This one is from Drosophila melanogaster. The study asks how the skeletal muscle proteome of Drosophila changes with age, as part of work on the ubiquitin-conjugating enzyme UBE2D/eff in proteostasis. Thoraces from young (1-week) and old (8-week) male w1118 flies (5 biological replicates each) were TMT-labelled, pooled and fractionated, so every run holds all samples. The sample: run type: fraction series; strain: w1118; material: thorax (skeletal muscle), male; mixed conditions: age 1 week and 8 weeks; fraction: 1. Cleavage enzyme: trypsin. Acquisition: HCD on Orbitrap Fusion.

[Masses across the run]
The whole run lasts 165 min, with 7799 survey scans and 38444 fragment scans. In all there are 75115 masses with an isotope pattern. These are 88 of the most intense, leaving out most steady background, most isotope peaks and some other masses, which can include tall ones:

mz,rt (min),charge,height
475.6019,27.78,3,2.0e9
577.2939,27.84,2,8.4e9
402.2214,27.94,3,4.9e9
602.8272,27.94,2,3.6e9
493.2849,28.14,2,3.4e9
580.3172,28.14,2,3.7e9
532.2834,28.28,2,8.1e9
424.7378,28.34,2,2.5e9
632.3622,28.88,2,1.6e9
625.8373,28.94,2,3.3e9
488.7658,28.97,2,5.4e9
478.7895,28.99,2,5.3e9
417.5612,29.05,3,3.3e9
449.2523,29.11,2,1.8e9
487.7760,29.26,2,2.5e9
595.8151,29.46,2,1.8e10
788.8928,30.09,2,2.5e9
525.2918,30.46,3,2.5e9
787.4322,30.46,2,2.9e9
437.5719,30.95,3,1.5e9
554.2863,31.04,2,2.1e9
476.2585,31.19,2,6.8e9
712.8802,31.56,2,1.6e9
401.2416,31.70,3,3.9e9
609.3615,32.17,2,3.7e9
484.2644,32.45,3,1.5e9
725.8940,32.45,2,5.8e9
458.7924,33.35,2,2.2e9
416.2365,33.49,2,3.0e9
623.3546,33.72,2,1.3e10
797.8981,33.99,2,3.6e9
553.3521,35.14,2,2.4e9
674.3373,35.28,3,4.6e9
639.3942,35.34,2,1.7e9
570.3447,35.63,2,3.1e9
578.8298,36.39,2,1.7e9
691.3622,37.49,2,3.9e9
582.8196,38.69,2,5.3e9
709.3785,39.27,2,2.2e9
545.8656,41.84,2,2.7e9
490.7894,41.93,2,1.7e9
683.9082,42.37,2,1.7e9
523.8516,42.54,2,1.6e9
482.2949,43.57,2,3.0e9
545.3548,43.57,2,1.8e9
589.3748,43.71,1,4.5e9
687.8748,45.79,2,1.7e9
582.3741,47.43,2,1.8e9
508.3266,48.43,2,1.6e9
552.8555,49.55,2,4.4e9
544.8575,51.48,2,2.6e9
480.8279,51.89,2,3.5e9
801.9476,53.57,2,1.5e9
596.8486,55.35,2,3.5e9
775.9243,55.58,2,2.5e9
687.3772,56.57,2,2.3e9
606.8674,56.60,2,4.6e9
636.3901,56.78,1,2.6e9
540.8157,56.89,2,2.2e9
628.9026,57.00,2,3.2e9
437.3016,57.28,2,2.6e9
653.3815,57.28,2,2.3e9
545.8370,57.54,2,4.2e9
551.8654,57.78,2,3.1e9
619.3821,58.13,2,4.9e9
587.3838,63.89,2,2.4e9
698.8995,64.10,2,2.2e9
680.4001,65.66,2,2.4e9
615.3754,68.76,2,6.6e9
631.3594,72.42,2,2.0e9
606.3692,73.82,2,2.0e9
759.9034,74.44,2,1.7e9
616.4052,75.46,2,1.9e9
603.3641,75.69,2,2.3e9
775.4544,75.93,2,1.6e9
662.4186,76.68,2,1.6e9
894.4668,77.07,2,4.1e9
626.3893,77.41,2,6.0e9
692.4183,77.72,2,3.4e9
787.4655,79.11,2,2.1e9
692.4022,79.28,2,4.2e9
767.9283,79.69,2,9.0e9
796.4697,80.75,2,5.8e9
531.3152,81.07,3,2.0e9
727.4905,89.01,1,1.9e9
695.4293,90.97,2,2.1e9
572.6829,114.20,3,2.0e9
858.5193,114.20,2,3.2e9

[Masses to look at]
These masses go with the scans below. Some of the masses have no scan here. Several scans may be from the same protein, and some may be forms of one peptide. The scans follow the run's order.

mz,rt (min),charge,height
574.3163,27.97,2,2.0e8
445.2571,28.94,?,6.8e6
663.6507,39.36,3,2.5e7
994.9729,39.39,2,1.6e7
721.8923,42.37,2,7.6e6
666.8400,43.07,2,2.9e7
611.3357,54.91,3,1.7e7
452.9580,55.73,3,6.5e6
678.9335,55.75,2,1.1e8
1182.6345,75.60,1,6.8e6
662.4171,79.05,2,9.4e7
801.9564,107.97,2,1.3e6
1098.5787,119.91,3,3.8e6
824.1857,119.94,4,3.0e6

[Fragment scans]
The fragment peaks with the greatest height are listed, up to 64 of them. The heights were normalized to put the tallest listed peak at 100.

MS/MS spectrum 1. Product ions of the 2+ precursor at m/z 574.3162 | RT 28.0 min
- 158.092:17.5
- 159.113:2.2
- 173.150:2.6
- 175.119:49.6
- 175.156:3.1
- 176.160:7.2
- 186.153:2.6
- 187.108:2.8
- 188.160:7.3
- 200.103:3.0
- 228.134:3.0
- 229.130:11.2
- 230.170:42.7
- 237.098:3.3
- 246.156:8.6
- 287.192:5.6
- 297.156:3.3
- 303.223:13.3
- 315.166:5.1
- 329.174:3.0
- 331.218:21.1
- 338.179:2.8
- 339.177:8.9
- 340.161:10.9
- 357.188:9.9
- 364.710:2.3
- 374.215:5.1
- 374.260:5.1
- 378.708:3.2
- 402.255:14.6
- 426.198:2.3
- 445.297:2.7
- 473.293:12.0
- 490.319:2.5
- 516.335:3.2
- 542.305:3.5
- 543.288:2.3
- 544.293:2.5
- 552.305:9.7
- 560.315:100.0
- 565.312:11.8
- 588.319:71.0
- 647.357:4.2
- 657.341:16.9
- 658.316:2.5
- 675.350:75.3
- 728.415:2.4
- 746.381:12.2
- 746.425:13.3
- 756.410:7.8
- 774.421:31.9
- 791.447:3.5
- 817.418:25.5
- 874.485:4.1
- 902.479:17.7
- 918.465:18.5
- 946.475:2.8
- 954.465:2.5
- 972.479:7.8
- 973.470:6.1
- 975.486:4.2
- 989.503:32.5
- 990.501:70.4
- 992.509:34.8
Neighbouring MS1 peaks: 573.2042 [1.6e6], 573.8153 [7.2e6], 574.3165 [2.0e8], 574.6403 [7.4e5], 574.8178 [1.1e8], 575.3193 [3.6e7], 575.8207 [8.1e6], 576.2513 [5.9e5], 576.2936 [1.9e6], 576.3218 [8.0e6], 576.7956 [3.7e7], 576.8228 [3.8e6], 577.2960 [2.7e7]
Peak annotations:
158.092	y1-NH3
159.113	int(SV-CO)
175.119	y1
187.108	int(SV)
200.103	int(QA)
228.134	int(VQ)
229.130	y2-NH3
230.170	cleaved tag
246.156	y2
297.156	int(SVQ-H2O)
303.223	a1
315.166	int(SVQ)
331.218	b1
338.179	y6++
357.188	y3-NH3
374.215	y3
374.260	a2
402.255	b2
445.297	a3
473.293	b3
542.305	y5-H2O
543.288	y5-NH3
560.315	y5
565.312	precursor-H2O++
588.319	b4
647.357	a5
657.341	b5-H2O
658.316	y6-NH3
675.350	b5
746.381	y7
746.425	a6
756.410	b6-H2O
774.421	b6
817.418	y8
874.485	a7
902.479	b7
Hits:
  (tmt)-TAADSVQAR | very high, 99%
Protein: Zinc carboxypeptidase A 1 (Dmel\CG4408, Q9VCM8)

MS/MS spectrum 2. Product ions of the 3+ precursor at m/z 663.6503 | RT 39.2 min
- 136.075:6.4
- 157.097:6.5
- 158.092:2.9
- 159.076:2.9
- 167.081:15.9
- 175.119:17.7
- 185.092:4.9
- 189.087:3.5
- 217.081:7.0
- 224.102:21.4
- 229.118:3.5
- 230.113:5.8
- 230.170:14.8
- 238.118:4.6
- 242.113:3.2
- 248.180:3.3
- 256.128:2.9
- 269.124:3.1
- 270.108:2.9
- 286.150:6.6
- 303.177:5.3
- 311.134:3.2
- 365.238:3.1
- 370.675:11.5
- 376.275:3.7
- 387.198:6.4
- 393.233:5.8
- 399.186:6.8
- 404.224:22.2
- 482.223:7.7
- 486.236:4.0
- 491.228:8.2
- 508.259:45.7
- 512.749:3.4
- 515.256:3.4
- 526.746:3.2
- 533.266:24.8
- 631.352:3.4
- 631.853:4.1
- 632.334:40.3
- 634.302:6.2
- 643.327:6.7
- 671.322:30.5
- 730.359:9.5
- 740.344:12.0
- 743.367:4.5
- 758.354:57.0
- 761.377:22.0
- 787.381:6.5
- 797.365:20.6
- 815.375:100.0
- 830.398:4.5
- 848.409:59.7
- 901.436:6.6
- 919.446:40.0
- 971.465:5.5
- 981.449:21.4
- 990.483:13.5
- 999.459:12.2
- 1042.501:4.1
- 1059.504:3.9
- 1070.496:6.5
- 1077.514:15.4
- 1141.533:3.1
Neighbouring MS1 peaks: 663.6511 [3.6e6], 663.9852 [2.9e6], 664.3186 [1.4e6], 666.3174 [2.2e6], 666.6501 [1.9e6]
Peak annotations:
136.075	Imm-Y
157.097	int(PS-CO)
158.092	y1-NH3
159.076	int(SA)
167.081	int(PS-H2O)
175.119	y1
185.092	int(PS)
189.087	int(SE-CO)
217.081	int(SE)
224.102	int(SGP-H2O)
229.118	int(EV)
230.113	int(TQ)
230.170	cleaved tag
238.118	int(PSA-H2O)
242.113	int(SGP)
256.128	int(PSA)
286.150	y2-NH3
303.177	y2
365.238	a1
387.198	y3-NH3
393.233	b1
404.224	y3
508.259	b2
515.256	y4-H2O
533.266	y4
632.334	y5
643.327	a3
671.322	b3
730.359	a4
740.344	b4-H2O
743.367	y6-H2O
758.354	b4
761.377	y6
787.381	a5
797.365	b5-H2O
815.375	b5
830.398	y7-H2O
848.409	y7
901.436	y8-H2O
919.446	y8
971.465	a7
981.449	b7-H2O
990.483	y9
999.459	b7
1042.501	a8
1059.504	y10-H2O
1070.496	b8
1077.514	y10
1141.533	b9
Hits:
  (tmt)-YDYSGPSAASEVETQR | very high, 99%
Protein: Zinc carboxypeptidase A 1 (Dmel\CG4408, Q9VCM8)

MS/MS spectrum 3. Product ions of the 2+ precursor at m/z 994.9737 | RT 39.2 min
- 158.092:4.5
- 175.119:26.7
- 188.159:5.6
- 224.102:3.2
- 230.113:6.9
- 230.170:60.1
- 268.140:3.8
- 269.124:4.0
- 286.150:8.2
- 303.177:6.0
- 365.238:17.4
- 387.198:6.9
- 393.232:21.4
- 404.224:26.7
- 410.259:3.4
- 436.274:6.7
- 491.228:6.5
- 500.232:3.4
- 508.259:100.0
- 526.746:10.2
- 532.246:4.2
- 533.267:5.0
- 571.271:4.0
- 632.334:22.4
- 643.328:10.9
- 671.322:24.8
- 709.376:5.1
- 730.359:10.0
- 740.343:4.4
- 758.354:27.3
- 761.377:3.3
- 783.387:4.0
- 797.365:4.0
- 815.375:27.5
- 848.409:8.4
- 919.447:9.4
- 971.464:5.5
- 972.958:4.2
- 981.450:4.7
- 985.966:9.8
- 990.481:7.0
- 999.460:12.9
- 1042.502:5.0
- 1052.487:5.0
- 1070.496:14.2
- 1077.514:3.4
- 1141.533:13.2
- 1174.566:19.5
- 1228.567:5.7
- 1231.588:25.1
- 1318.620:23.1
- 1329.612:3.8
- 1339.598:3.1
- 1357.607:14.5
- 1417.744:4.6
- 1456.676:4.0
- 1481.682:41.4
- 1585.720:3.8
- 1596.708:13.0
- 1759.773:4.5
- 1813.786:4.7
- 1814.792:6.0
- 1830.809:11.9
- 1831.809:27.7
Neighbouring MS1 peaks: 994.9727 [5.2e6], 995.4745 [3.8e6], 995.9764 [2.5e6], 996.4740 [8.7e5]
The same neutral mass as scan 2, at another charge and at about the same time. Recurring here: scan 2's y3, y4, y5, y6, y7, y8, y9 and y10.
Peak annotations:
158.092	y1-NH3
175.119	y1
230.113	int(TQ)
230.170	cleaved tag
286.150	y2-NH3
303.177	y2
365.238	a1
387.198	y3-NH3
393.232	b1
404.224	y3
508.259	b2
533.267	y4
632.334	y5
643.328	a3
671.322	b3
730.359	a4
740.343	b4-H2O
758.354	b4
761.377	y6
797.365	b5-H2O
815.375	b5
848.409	y7
919.447	y8
971.464	a7
981.450	b7-H2O
985.966	precursor-H2O++
990.481	y9
999.460	b7
1042.502	a8
1052.487	b8-H2O
1070.496	b8
1077.514	y10
1141.533	b9
1174.566	y11
1228.567	b10
1231.588	y12
1318.620	y13
1329.612	a11
1339.598	b11-H2O
1357.607	b11
1456.676	b12
1481.682	y14
1585.720	b13
1596.708	y15
Hits:
  (tmt)-YDYSGPSAASEVETQR | very high, 99%
Protein: Zinc carboxypeptidase A 1 (Dmel\CG4408, Q9VCM8)

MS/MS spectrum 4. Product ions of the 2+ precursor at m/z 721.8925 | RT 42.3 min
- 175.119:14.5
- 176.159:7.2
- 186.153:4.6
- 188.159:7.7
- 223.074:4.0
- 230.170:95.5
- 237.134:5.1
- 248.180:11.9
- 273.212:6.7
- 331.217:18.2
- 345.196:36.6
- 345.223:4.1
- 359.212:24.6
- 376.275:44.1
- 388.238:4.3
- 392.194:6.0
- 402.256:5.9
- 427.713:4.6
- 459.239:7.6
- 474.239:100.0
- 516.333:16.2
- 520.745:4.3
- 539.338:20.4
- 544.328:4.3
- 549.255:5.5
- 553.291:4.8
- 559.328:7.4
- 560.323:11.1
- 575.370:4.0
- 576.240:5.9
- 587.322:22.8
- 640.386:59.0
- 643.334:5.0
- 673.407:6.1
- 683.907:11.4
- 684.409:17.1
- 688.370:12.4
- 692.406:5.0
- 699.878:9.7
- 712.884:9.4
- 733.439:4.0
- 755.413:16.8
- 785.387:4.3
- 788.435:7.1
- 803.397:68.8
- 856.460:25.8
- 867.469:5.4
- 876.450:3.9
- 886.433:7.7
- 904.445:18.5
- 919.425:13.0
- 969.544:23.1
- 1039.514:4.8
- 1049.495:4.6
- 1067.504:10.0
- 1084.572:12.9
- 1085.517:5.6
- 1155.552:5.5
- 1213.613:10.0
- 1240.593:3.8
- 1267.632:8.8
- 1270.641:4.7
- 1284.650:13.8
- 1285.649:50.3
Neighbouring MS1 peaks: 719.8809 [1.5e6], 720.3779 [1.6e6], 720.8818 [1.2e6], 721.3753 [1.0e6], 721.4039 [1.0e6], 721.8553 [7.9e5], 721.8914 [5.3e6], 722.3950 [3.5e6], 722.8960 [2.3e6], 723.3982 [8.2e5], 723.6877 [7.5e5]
Peak annotations:
230.170	cleaved tag
331.217	a1
359.212	b1
376.275	y1
474.239	b2
539.338	y2
559.328	a3
587.322	b3
640.386	y3
688.370	b4
712.884	precursor-H2O++
755.413	y4
785.387	b5-H2O
803.397	b5
856.460	y5
876.450	a6
886.433	b6-H2O
904.445	b6
969.544	y6
1039.514	a7
1049.495	b7-H2O
1067.504	b7
1084.572	y7
Hits:
  (tmt)-EDITDTYK(tmt) | very high, 99%
Protein: protein-glutamine gamma-glutamyltransferase (CG7356-RB, D0IQ93)

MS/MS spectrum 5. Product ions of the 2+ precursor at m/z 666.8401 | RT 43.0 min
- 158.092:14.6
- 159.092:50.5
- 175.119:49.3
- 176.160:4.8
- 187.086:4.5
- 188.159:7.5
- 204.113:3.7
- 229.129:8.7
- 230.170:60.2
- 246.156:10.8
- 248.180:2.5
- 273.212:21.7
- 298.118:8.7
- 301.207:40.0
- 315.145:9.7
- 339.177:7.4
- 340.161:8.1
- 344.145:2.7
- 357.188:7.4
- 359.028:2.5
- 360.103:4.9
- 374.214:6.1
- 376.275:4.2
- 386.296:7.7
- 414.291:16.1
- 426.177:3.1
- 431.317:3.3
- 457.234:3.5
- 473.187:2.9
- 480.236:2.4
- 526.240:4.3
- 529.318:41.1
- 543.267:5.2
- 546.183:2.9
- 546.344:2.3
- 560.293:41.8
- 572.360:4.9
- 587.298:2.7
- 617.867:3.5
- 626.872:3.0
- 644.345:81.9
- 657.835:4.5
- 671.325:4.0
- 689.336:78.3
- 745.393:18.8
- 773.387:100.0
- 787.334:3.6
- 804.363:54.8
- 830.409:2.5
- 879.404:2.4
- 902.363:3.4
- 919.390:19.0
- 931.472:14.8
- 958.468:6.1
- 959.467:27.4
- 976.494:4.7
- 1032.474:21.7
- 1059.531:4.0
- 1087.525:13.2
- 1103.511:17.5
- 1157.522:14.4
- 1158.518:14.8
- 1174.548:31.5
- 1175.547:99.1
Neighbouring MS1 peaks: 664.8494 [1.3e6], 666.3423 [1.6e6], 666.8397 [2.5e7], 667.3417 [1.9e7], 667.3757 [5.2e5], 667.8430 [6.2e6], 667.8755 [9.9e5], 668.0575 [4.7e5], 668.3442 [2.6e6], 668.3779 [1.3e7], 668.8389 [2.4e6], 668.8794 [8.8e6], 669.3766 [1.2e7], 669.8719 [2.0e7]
Peak annotations:
158.092	y1-NH3
159.092	Imm-W
175.119	y1
229.129	y2-NH3
230.170	cleaved tag
246.156	y2
273.212	a1
301.207	b1
315.145	int(WQ)
344.145	int(IDD)
357.188	y3-NH3
360.103	int(DDE)
374.214	y3
386.296	a2
414.291	b2
473.187	int(IDDE)
529.318	b3
543.267	y4-NH3
546.183	int(DDEW)
560.293	y4
644.345	b4
657.835	precursor-H2O++
671.325	y5-H2O
689.336	y5
745.393	a5
773.387	b5
787.334	y6-NH3
804.363	y6
902.363	y7-NH3
919.390	y7
931.472	a6
959.467	b6
1032.474	y8
1059.531	a7
1087.525	b7
Hits:
  (tmt)-AIDDEWQAR | very high, 99%
Protein: LP20351p (CG14292-RA, B9ER14)

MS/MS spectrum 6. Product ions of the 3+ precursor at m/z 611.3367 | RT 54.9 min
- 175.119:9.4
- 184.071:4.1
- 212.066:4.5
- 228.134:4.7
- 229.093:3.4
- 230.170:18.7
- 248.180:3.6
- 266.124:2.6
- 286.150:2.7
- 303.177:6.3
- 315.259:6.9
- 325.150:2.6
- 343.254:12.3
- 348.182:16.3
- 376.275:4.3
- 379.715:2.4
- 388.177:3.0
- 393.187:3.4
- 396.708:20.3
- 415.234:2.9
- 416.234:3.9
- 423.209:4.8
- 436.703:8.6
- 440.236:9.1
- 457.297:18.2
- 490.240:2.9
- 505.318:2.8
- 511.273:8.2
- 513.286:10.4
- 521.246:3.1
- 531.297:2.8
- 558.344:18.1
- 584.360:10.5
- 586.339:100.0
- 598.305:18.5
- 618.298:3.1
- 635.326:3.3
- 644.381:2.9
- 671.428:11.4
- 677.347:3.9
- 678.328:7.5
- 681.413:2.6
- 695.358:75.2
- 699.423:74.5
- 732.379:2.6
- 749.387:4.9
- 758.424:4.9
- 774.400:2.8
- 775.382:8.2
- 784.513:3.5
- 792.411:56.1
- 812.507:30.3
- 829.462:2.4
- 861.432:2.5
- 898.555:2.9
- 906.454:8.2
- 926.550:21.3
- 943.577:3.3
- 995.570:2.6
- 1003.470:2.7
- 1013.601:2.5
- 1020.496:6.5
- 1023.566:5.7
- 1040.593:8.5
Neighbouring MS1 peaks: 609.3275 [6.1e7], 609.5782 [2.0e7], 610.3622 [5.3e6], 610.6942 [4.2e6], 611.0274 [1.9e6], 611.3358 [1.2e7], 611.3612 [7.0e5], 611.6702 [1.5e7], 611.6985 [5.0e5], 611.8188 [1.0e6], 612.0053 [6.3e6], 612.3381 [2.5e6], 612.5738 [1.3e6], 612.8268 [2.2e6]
Peak annotations:
175.119	y1
228.134	int(LN)
229.093	int(NN)
230.170	cleaved tag
266.124	int(HQ)
286.150	y2-NH3
303.177	y2
315.259	a1
343.254	b1
348.182	y6++
393.187	int(PSAH)
396.708	y7++
423.209	y3-NH3
440.236	y3
457.297	b2
490.240	int(PPSAH)
511.273	y4
521.246	int(PSAHQ)
558.344	a3
586.339	b3
598.305	y5
618.298	int(PPSAHQ)
671.428	a4
677.347	y6-H2O
678.328	y6-NH3
681.413	b4-H2O
695.358	y6
699.423	b4
774.400	y7-H2O
775.382	y7-NH3
784.513	a5
792.411	y7
812.507	b5
898.555	a6
906.454	y8
926.550	b6
1003.470	y9-NH3
1020.496	y9
1023.566	b7-NH3
1040.593	b7
Hits:
  (tmt)-INELLNNPPSAHQR | very high, 99%
Protein: Proteasomal ubiquitin receptor ADRM1 homolog (Rpn13, Q7K2G1)

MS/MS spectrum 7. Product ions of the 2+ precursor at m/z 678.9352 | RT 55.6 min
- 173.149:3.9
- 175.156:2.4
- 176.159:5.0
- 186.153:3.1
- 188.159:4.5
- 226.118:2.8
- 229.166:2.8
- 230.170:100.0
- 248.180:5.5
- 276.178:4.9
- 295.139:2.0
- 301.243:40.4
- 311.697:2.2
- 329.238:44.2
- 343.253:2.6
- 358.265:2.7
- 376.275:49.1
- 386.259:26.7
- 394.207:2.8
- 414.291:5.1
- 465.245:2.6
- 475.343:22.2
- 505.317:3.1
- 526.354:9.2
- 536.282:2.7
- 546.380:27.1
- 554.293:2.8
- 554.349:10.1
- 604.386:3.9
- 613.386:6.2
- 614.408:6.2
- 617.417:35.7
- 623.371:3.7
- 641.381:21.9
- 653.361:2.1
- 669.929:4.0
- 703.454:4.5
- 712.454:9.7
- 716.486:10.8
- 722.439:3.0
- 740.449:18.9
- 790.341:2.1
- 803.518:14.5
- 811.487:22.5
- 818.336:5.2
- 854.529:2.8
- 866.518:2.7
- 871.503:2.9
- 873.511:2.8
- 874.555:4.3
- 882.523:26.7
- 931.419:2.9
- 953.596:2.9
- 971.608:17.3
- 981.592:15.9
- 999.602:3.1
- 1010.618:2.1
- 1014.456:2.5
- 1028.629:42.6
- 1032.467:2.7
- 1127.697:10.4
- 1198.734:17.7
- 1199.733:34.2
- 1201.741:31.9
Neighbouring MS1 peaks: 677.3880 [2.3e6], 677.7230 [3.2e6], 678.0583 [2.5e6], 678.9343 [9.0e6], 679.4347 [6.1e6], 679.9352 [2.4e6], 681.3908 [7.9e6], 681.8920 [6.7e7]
Peak annotations:
226.118	int(GPA)
230.170	cleaved tag
301.243	a1
329.238	b1
358.265	a2
376.275	y1
386.259	b2
475.343	y2
526.354	a4
546.380	y3
554.349	b4
613.386	a5
617.417	y4
623.371	b5-H2O
641.381	b5
669.929	precursor-H2O++
712.454	a6
716.486	y5
722.439	b6-H2O
740.449	b6
803.518	y6
811.487	b7
854.529	a8
874.555	y7
882.523	b8
953.596	y8-H2O
971.608	y8
981.592	b9
1010.618	y9-H2O
1028.629	y9
Hits:
  (tmt)-VGPASVAAVK(tmt) | very high, 99%
Protein: protein-glutamine gamma-glutamyltransferase (CG7356-RB, D0IQ93)

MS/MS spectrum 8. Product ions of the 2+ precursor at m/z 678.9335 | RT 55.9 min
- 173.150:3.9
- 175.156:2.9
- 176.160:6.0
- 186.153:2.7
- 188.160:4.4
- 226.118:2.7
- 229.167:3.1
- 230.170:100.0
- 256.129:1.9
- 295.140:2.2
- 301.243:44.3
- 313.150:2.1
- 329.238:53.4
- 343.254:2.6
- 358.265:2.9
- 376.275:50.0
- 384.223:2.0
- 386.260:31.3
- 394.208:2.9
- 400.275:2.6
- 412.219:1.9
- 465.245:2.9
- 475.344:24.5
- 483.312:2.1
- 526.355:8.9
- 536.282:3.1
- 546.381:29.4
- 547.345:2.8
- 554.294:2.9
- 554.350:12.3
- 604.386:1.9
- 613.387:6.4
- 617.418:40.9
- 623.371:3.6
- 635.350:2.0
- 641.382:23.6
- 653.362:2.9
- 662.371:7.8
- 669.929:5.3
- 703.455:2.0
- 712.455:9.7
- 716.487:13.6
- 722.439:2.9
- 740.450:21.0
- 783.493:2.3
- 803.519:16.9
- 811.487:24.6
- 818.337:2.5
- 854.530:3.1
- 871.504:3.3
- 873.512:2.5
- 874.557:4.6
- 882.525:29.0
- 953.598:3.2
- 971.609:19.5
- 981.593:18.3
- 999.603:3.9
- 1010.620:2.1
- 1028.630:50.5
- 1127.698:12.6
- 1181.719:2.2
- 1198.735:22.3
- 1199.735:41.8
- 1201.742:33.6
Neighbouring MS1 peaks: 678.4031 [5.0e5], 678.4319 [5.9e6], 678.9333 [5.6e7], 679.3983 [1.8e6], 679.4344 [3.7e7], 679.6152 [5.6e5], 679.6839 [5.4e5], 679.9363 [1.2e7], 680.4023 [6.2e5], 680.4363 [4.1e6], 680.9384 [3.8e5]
The same precursor as scan 7 and at about the same time. Recurring here: that scan's y2, y3, y4, y5, y6, y7, y8 and y9.
Peak annotations:
226.118	int(GPA)
230.170	cleaved tag
256.129	int(PAS)
301.243	a1
313.150	int(GPAS)
329.238	b1
358.265	a2
376.275	y1
386.260	b2
475.344	y2
483.312	b3
526.355	a4
546.381	y3
554.350	b4
613.387	a5
617.418	y4
623.371	b5-H2O
641.382	b5
669.929	precursor-H2O++
712.455	a6
716.487	y5
722.439	b6-H2O
740.450	b6
783.493	a7
803.519	y6
811.487	b7
854.530	a8
874.557	y7
882.525	b8
953.598	y8-H2O
971.609	y8
981.593	b9
1010.620	y9-H2O
1028.630	y9
Hits:
  (tmt)-VGPASVAAVK(tmt) | very high, 99%
Protein: protein-glutamine gamma-glutamyltransferase (CG7356-RB, D0IQ93)

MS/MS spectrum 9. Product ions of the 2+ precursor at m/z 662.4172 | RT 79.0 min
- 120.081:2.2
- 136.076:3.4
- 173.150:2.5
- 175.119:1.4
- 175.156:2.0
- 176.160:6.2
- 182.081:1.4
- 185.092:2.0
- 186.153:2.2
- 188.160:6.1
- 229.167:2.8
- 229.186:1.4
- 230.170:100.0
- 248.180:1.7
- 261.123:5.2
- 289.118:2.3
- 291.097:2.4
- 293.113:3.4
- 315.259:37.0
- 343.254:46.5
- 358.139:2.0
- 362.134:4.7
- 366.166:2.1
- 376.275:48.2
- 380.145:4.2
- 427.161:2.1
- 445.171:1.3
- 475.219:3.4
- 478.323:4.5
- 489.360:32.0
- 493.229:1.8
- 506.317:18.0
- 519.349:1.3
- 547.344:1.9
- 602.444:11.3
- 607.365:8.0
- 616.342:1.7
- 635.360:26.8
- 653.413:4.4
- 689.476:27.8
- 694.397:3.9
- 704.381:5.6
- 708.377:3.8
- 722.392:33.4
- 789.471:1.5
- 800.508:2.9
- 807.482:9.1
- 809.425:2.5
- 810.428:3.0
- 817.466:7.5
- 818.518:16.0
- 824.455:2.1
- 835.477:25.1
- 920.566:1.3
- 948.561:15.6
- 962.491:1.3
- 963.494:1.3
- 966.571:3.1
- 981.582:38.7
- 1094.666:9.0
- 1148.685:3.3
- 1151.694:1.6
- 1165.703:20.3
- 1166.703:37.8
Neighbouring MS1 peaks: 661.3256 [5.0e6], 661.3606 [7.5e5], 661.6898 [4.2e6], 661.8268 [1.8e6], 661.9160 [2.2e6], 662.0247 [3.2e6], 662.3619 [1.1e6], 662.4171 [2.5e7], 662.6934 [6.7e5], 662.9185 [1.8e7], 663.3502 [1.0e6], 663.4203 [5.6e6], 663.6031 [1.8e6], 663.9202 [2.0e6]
Peak annotations:
136.076	Imm-Y
230.170	cleaved tag
315.259	a1
343.254	b1
362.134	int(YDT-H2O)
376.275	y1
380.145	int(YDT)
478.323	a2
489.360	y2
493.229	int(YDTL)
506.317	b2
602.444	y3
653.413	precursor-H2O++
694.397	a4
704.381	b4-H2O
722.392	b4
800.508	y5-H2O
807.482	a5
817.466	b5-H2O
818.518	y5
835.477	b5
920.566	a6
948.561	b6
981.582	y6
Hits:
  (tmt)-LYDTLLK(tmt) | very low, 30%
  (tmt)-LYDTLIK(tmt) | very low, 30%
  another sequence or form | low, 40%
Leucine and isoleucine cannot be told apart here.
Protein: alpha-1,2-Mannosidase (alpha-Man-Ic, Q8IMK0), if the peptide is right
Probably mixed in: (tmt)-SYLDTLVGTTSPAATTR, charge 3, m/z 661.69; its peaks: y1 175.119, y6 616.342, b4 708.377, b5 809.425, y10 962.491

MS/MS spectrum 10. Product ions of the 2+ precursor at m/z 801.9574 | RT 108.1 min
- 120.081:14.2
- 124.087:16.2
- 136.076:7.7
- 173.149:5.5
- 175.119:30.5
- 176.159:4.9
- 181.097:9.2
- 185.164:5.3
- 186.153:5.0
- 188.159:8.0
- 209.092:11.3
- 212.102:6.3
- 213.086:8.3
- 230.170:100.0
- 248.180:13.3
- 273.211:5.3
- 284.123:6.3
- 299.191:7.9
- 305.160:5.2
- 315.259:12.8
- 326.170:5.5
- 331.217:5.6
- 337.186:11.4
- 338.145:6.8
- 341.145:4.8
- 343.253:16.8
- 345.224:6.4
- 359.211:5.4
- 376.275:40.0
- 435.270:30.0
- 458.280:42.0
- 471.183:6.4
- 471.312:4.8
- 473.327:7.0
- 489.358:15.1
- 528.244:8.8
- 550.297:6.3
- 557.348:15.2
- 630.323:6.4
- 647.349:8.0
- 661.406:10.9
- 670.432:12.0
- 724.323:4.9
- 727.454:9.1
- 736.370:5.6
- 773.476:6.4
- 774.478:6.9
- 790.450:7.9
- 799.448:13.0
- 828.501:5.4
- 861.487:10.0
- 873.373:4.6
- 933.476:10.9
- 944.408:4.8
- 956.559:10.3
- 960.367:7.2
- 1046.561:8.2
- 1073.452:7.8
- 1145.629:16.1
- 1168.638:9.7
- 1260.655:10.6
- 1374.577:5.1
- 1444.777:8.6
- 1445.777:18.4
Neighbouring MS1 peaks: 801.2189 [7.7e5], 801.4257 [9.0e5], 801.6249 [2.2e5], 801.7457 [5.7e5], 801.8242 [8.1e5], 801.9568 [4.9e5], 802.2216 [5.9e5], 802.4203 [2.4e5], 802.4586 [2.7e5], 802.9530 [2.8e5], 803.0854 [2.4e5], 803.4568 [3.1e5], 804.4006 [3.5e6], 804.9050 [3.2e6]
Peak annotations:
120.081	Imm-F
175.119	y1
230.170	cleaved tag
305.160	y2-NH3
315.259	a1
326.170	int(PDL)
341.145	int(QPD)
343.253	b1
435.270	y3
458.280	b2
550.297	y4
557.348	b3
630.323	y5-NH3
647.349	y5
670.432	b4
727.454	b5
828.501	b6
933.476	y8
956.559	b7
1046.561	y9
1145.629	y10
1168.638	b9
1260.655	y11
Hits:
  (tmt)-LDVLGTQPDLFR | very high, 99%
Protein: U6 snRNA methylphosphate capping enzyme Amus (Amus, Q9VNH1)

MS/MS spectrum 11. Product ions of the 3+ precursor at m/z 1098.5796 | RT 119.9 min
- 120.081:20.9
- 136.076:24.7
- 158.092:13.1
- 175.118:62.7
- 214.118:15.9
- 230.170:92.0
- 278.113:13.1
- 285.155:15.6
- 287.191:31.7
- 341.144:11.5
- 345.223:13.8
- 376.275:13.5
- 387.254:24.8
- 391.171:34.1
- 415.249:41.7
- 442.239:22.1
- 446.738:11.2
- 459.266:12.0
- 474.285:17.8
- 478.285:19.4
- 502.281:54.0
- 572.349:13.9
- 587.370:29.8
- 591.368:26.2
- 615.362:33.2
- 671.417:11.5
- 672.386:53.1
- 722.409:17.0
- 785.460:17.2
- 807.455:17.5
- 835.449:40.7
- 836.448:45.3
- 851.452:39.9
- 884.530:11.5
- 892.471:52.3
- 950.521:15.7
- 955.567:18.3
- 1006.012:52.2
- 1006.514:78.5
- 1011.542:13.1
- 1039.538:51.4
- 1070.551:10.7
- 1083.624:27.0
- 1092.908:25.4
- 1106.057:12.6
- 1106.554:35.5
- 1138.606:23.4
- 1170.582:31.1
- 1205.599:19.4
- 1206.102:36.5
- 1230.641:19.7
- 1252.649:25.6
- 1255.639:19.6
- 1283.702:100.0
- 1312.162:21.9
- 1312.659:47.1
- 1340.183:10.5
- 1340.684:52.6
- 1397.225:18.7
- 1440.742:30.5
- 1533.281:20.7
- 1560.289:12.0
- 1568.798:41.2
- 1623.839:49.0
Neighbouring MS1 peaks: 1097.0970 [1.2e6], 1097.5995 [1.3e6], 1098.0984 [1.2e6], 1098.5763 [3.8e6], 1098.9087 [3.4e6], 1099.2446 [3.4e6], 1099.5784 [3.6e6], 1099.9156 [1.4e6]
Peak annotations:
120.081	Imm-F
136.076	Imm-Y
158.092	y1-NH3
175.118	y1
214.118	int(VN)
230.170	cleaved tag
278.113	int(NY)
285.155	int(AVN)
287.191	b1
341.144	int(PQD)
345.223	y3
387.254	a2
415.249	b2
442.239	y4-NH3
459.266	y4
474.285	a3
478.285	y9++
502.281	b3
572.349	y5
587.370	a4
615.362	b4
671.417	y6
672.386	b5
785.460	y7
807.455	a6
835.449	b6
884.530	y8
892.471	b7
955.567	y9
1006.012	b16++
1006.514	b16++ iso1
1011.542	a8
1039.538	b8
1083.624	y10
1092.908	precursor-NH3+++
1106.057	b18++
1138.606	b9
1205.599	b20++
1206.102	b20++ iso1
1252.649	b10
1283.702	y12
1312.162	b22++
1312.659	b22++ iso1
1340.183	y24++
1623.839	y15
Hits:
  (tmt)-GQSLGYGFVNYVRPQDAEQAVNVLNGLR | very high, 99%
Protein: Protein elav (elav, P16914)

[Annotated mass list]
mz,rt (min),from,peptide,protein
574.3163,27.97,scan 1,(tmt)-TAADSVQAR,Zinc carboxypeptidase A 1 (Q9VCM8)
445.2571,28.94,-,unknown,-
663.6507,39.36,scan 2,(tmt)-YDYSGPSAASEVETQR,Zinc carboxypeptidase A 1 (Q9VCM8)
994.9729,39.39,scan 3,(tmt)-YDYSGPSAASEVETQR,Zinc carboxypeptidase A 1 (Q9VCM8)
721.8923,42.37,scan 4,(tmt)-EDITDTYK(tmt),protein-glutamine gamma-glutamyltransferase (D0IQ93)
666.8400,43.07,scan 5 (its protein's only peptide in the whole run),(tmt)-AIDDEWQAR,LP20351p (B9ER14) (rests on one peptide)
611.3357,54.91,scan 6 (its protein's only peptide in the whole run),(tmt)-INELLNNPPSAHQR,Rpn13 (rests on one peptide)
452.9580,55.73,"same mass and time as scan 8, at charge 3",(tmt)-VGPASVAAVK(tmt),protein-glutamine gamma-glutamyltransferase (D0IQ93)
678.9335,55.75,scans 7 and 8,(tmt)-VGPASVAAVK(tmt),protein-glutamine gamma-glutamyltransferase (D0IQ93)
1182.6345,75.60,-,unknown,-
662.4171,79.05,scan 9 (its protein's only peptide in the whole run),(tmt)-LYDTLLK(tmt) (only a guess),"alpha-Man-Ic, if the peptide is right (rests on one peptide)"
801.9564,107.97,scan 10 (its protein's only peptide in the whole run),(tmt)-LDVLGTQPDLFR,Amus (rests on one peptide)
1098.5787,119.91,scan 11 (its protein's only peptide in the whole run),(tmt)-GQSLGYGFVNYVRPQDAEQAVNVLNGLR,elav (rests on one peptide)
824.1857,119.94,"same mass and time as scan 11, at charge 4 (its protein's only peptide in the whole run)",(tmt)-GQSLGYGFVNYVRPQDAEQAVNVLNGLR,elav (rests on one peptide)

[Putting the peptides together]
- Scans 1, 2 and 3: 2 peptides of Zinc carboxypeptidase A 1 (Dmel\CG4408, Q9VCM8). These scans cover residues 72-80 and 325-340 of its 479 residues.
- Scans 4, 7 and 8: 2 peptides of protein-glutamine gamma-glutamyltransferase (CG7356-RB, D0IQ93). These scans cover residues 421-430 and 488-495 of its 768 residues.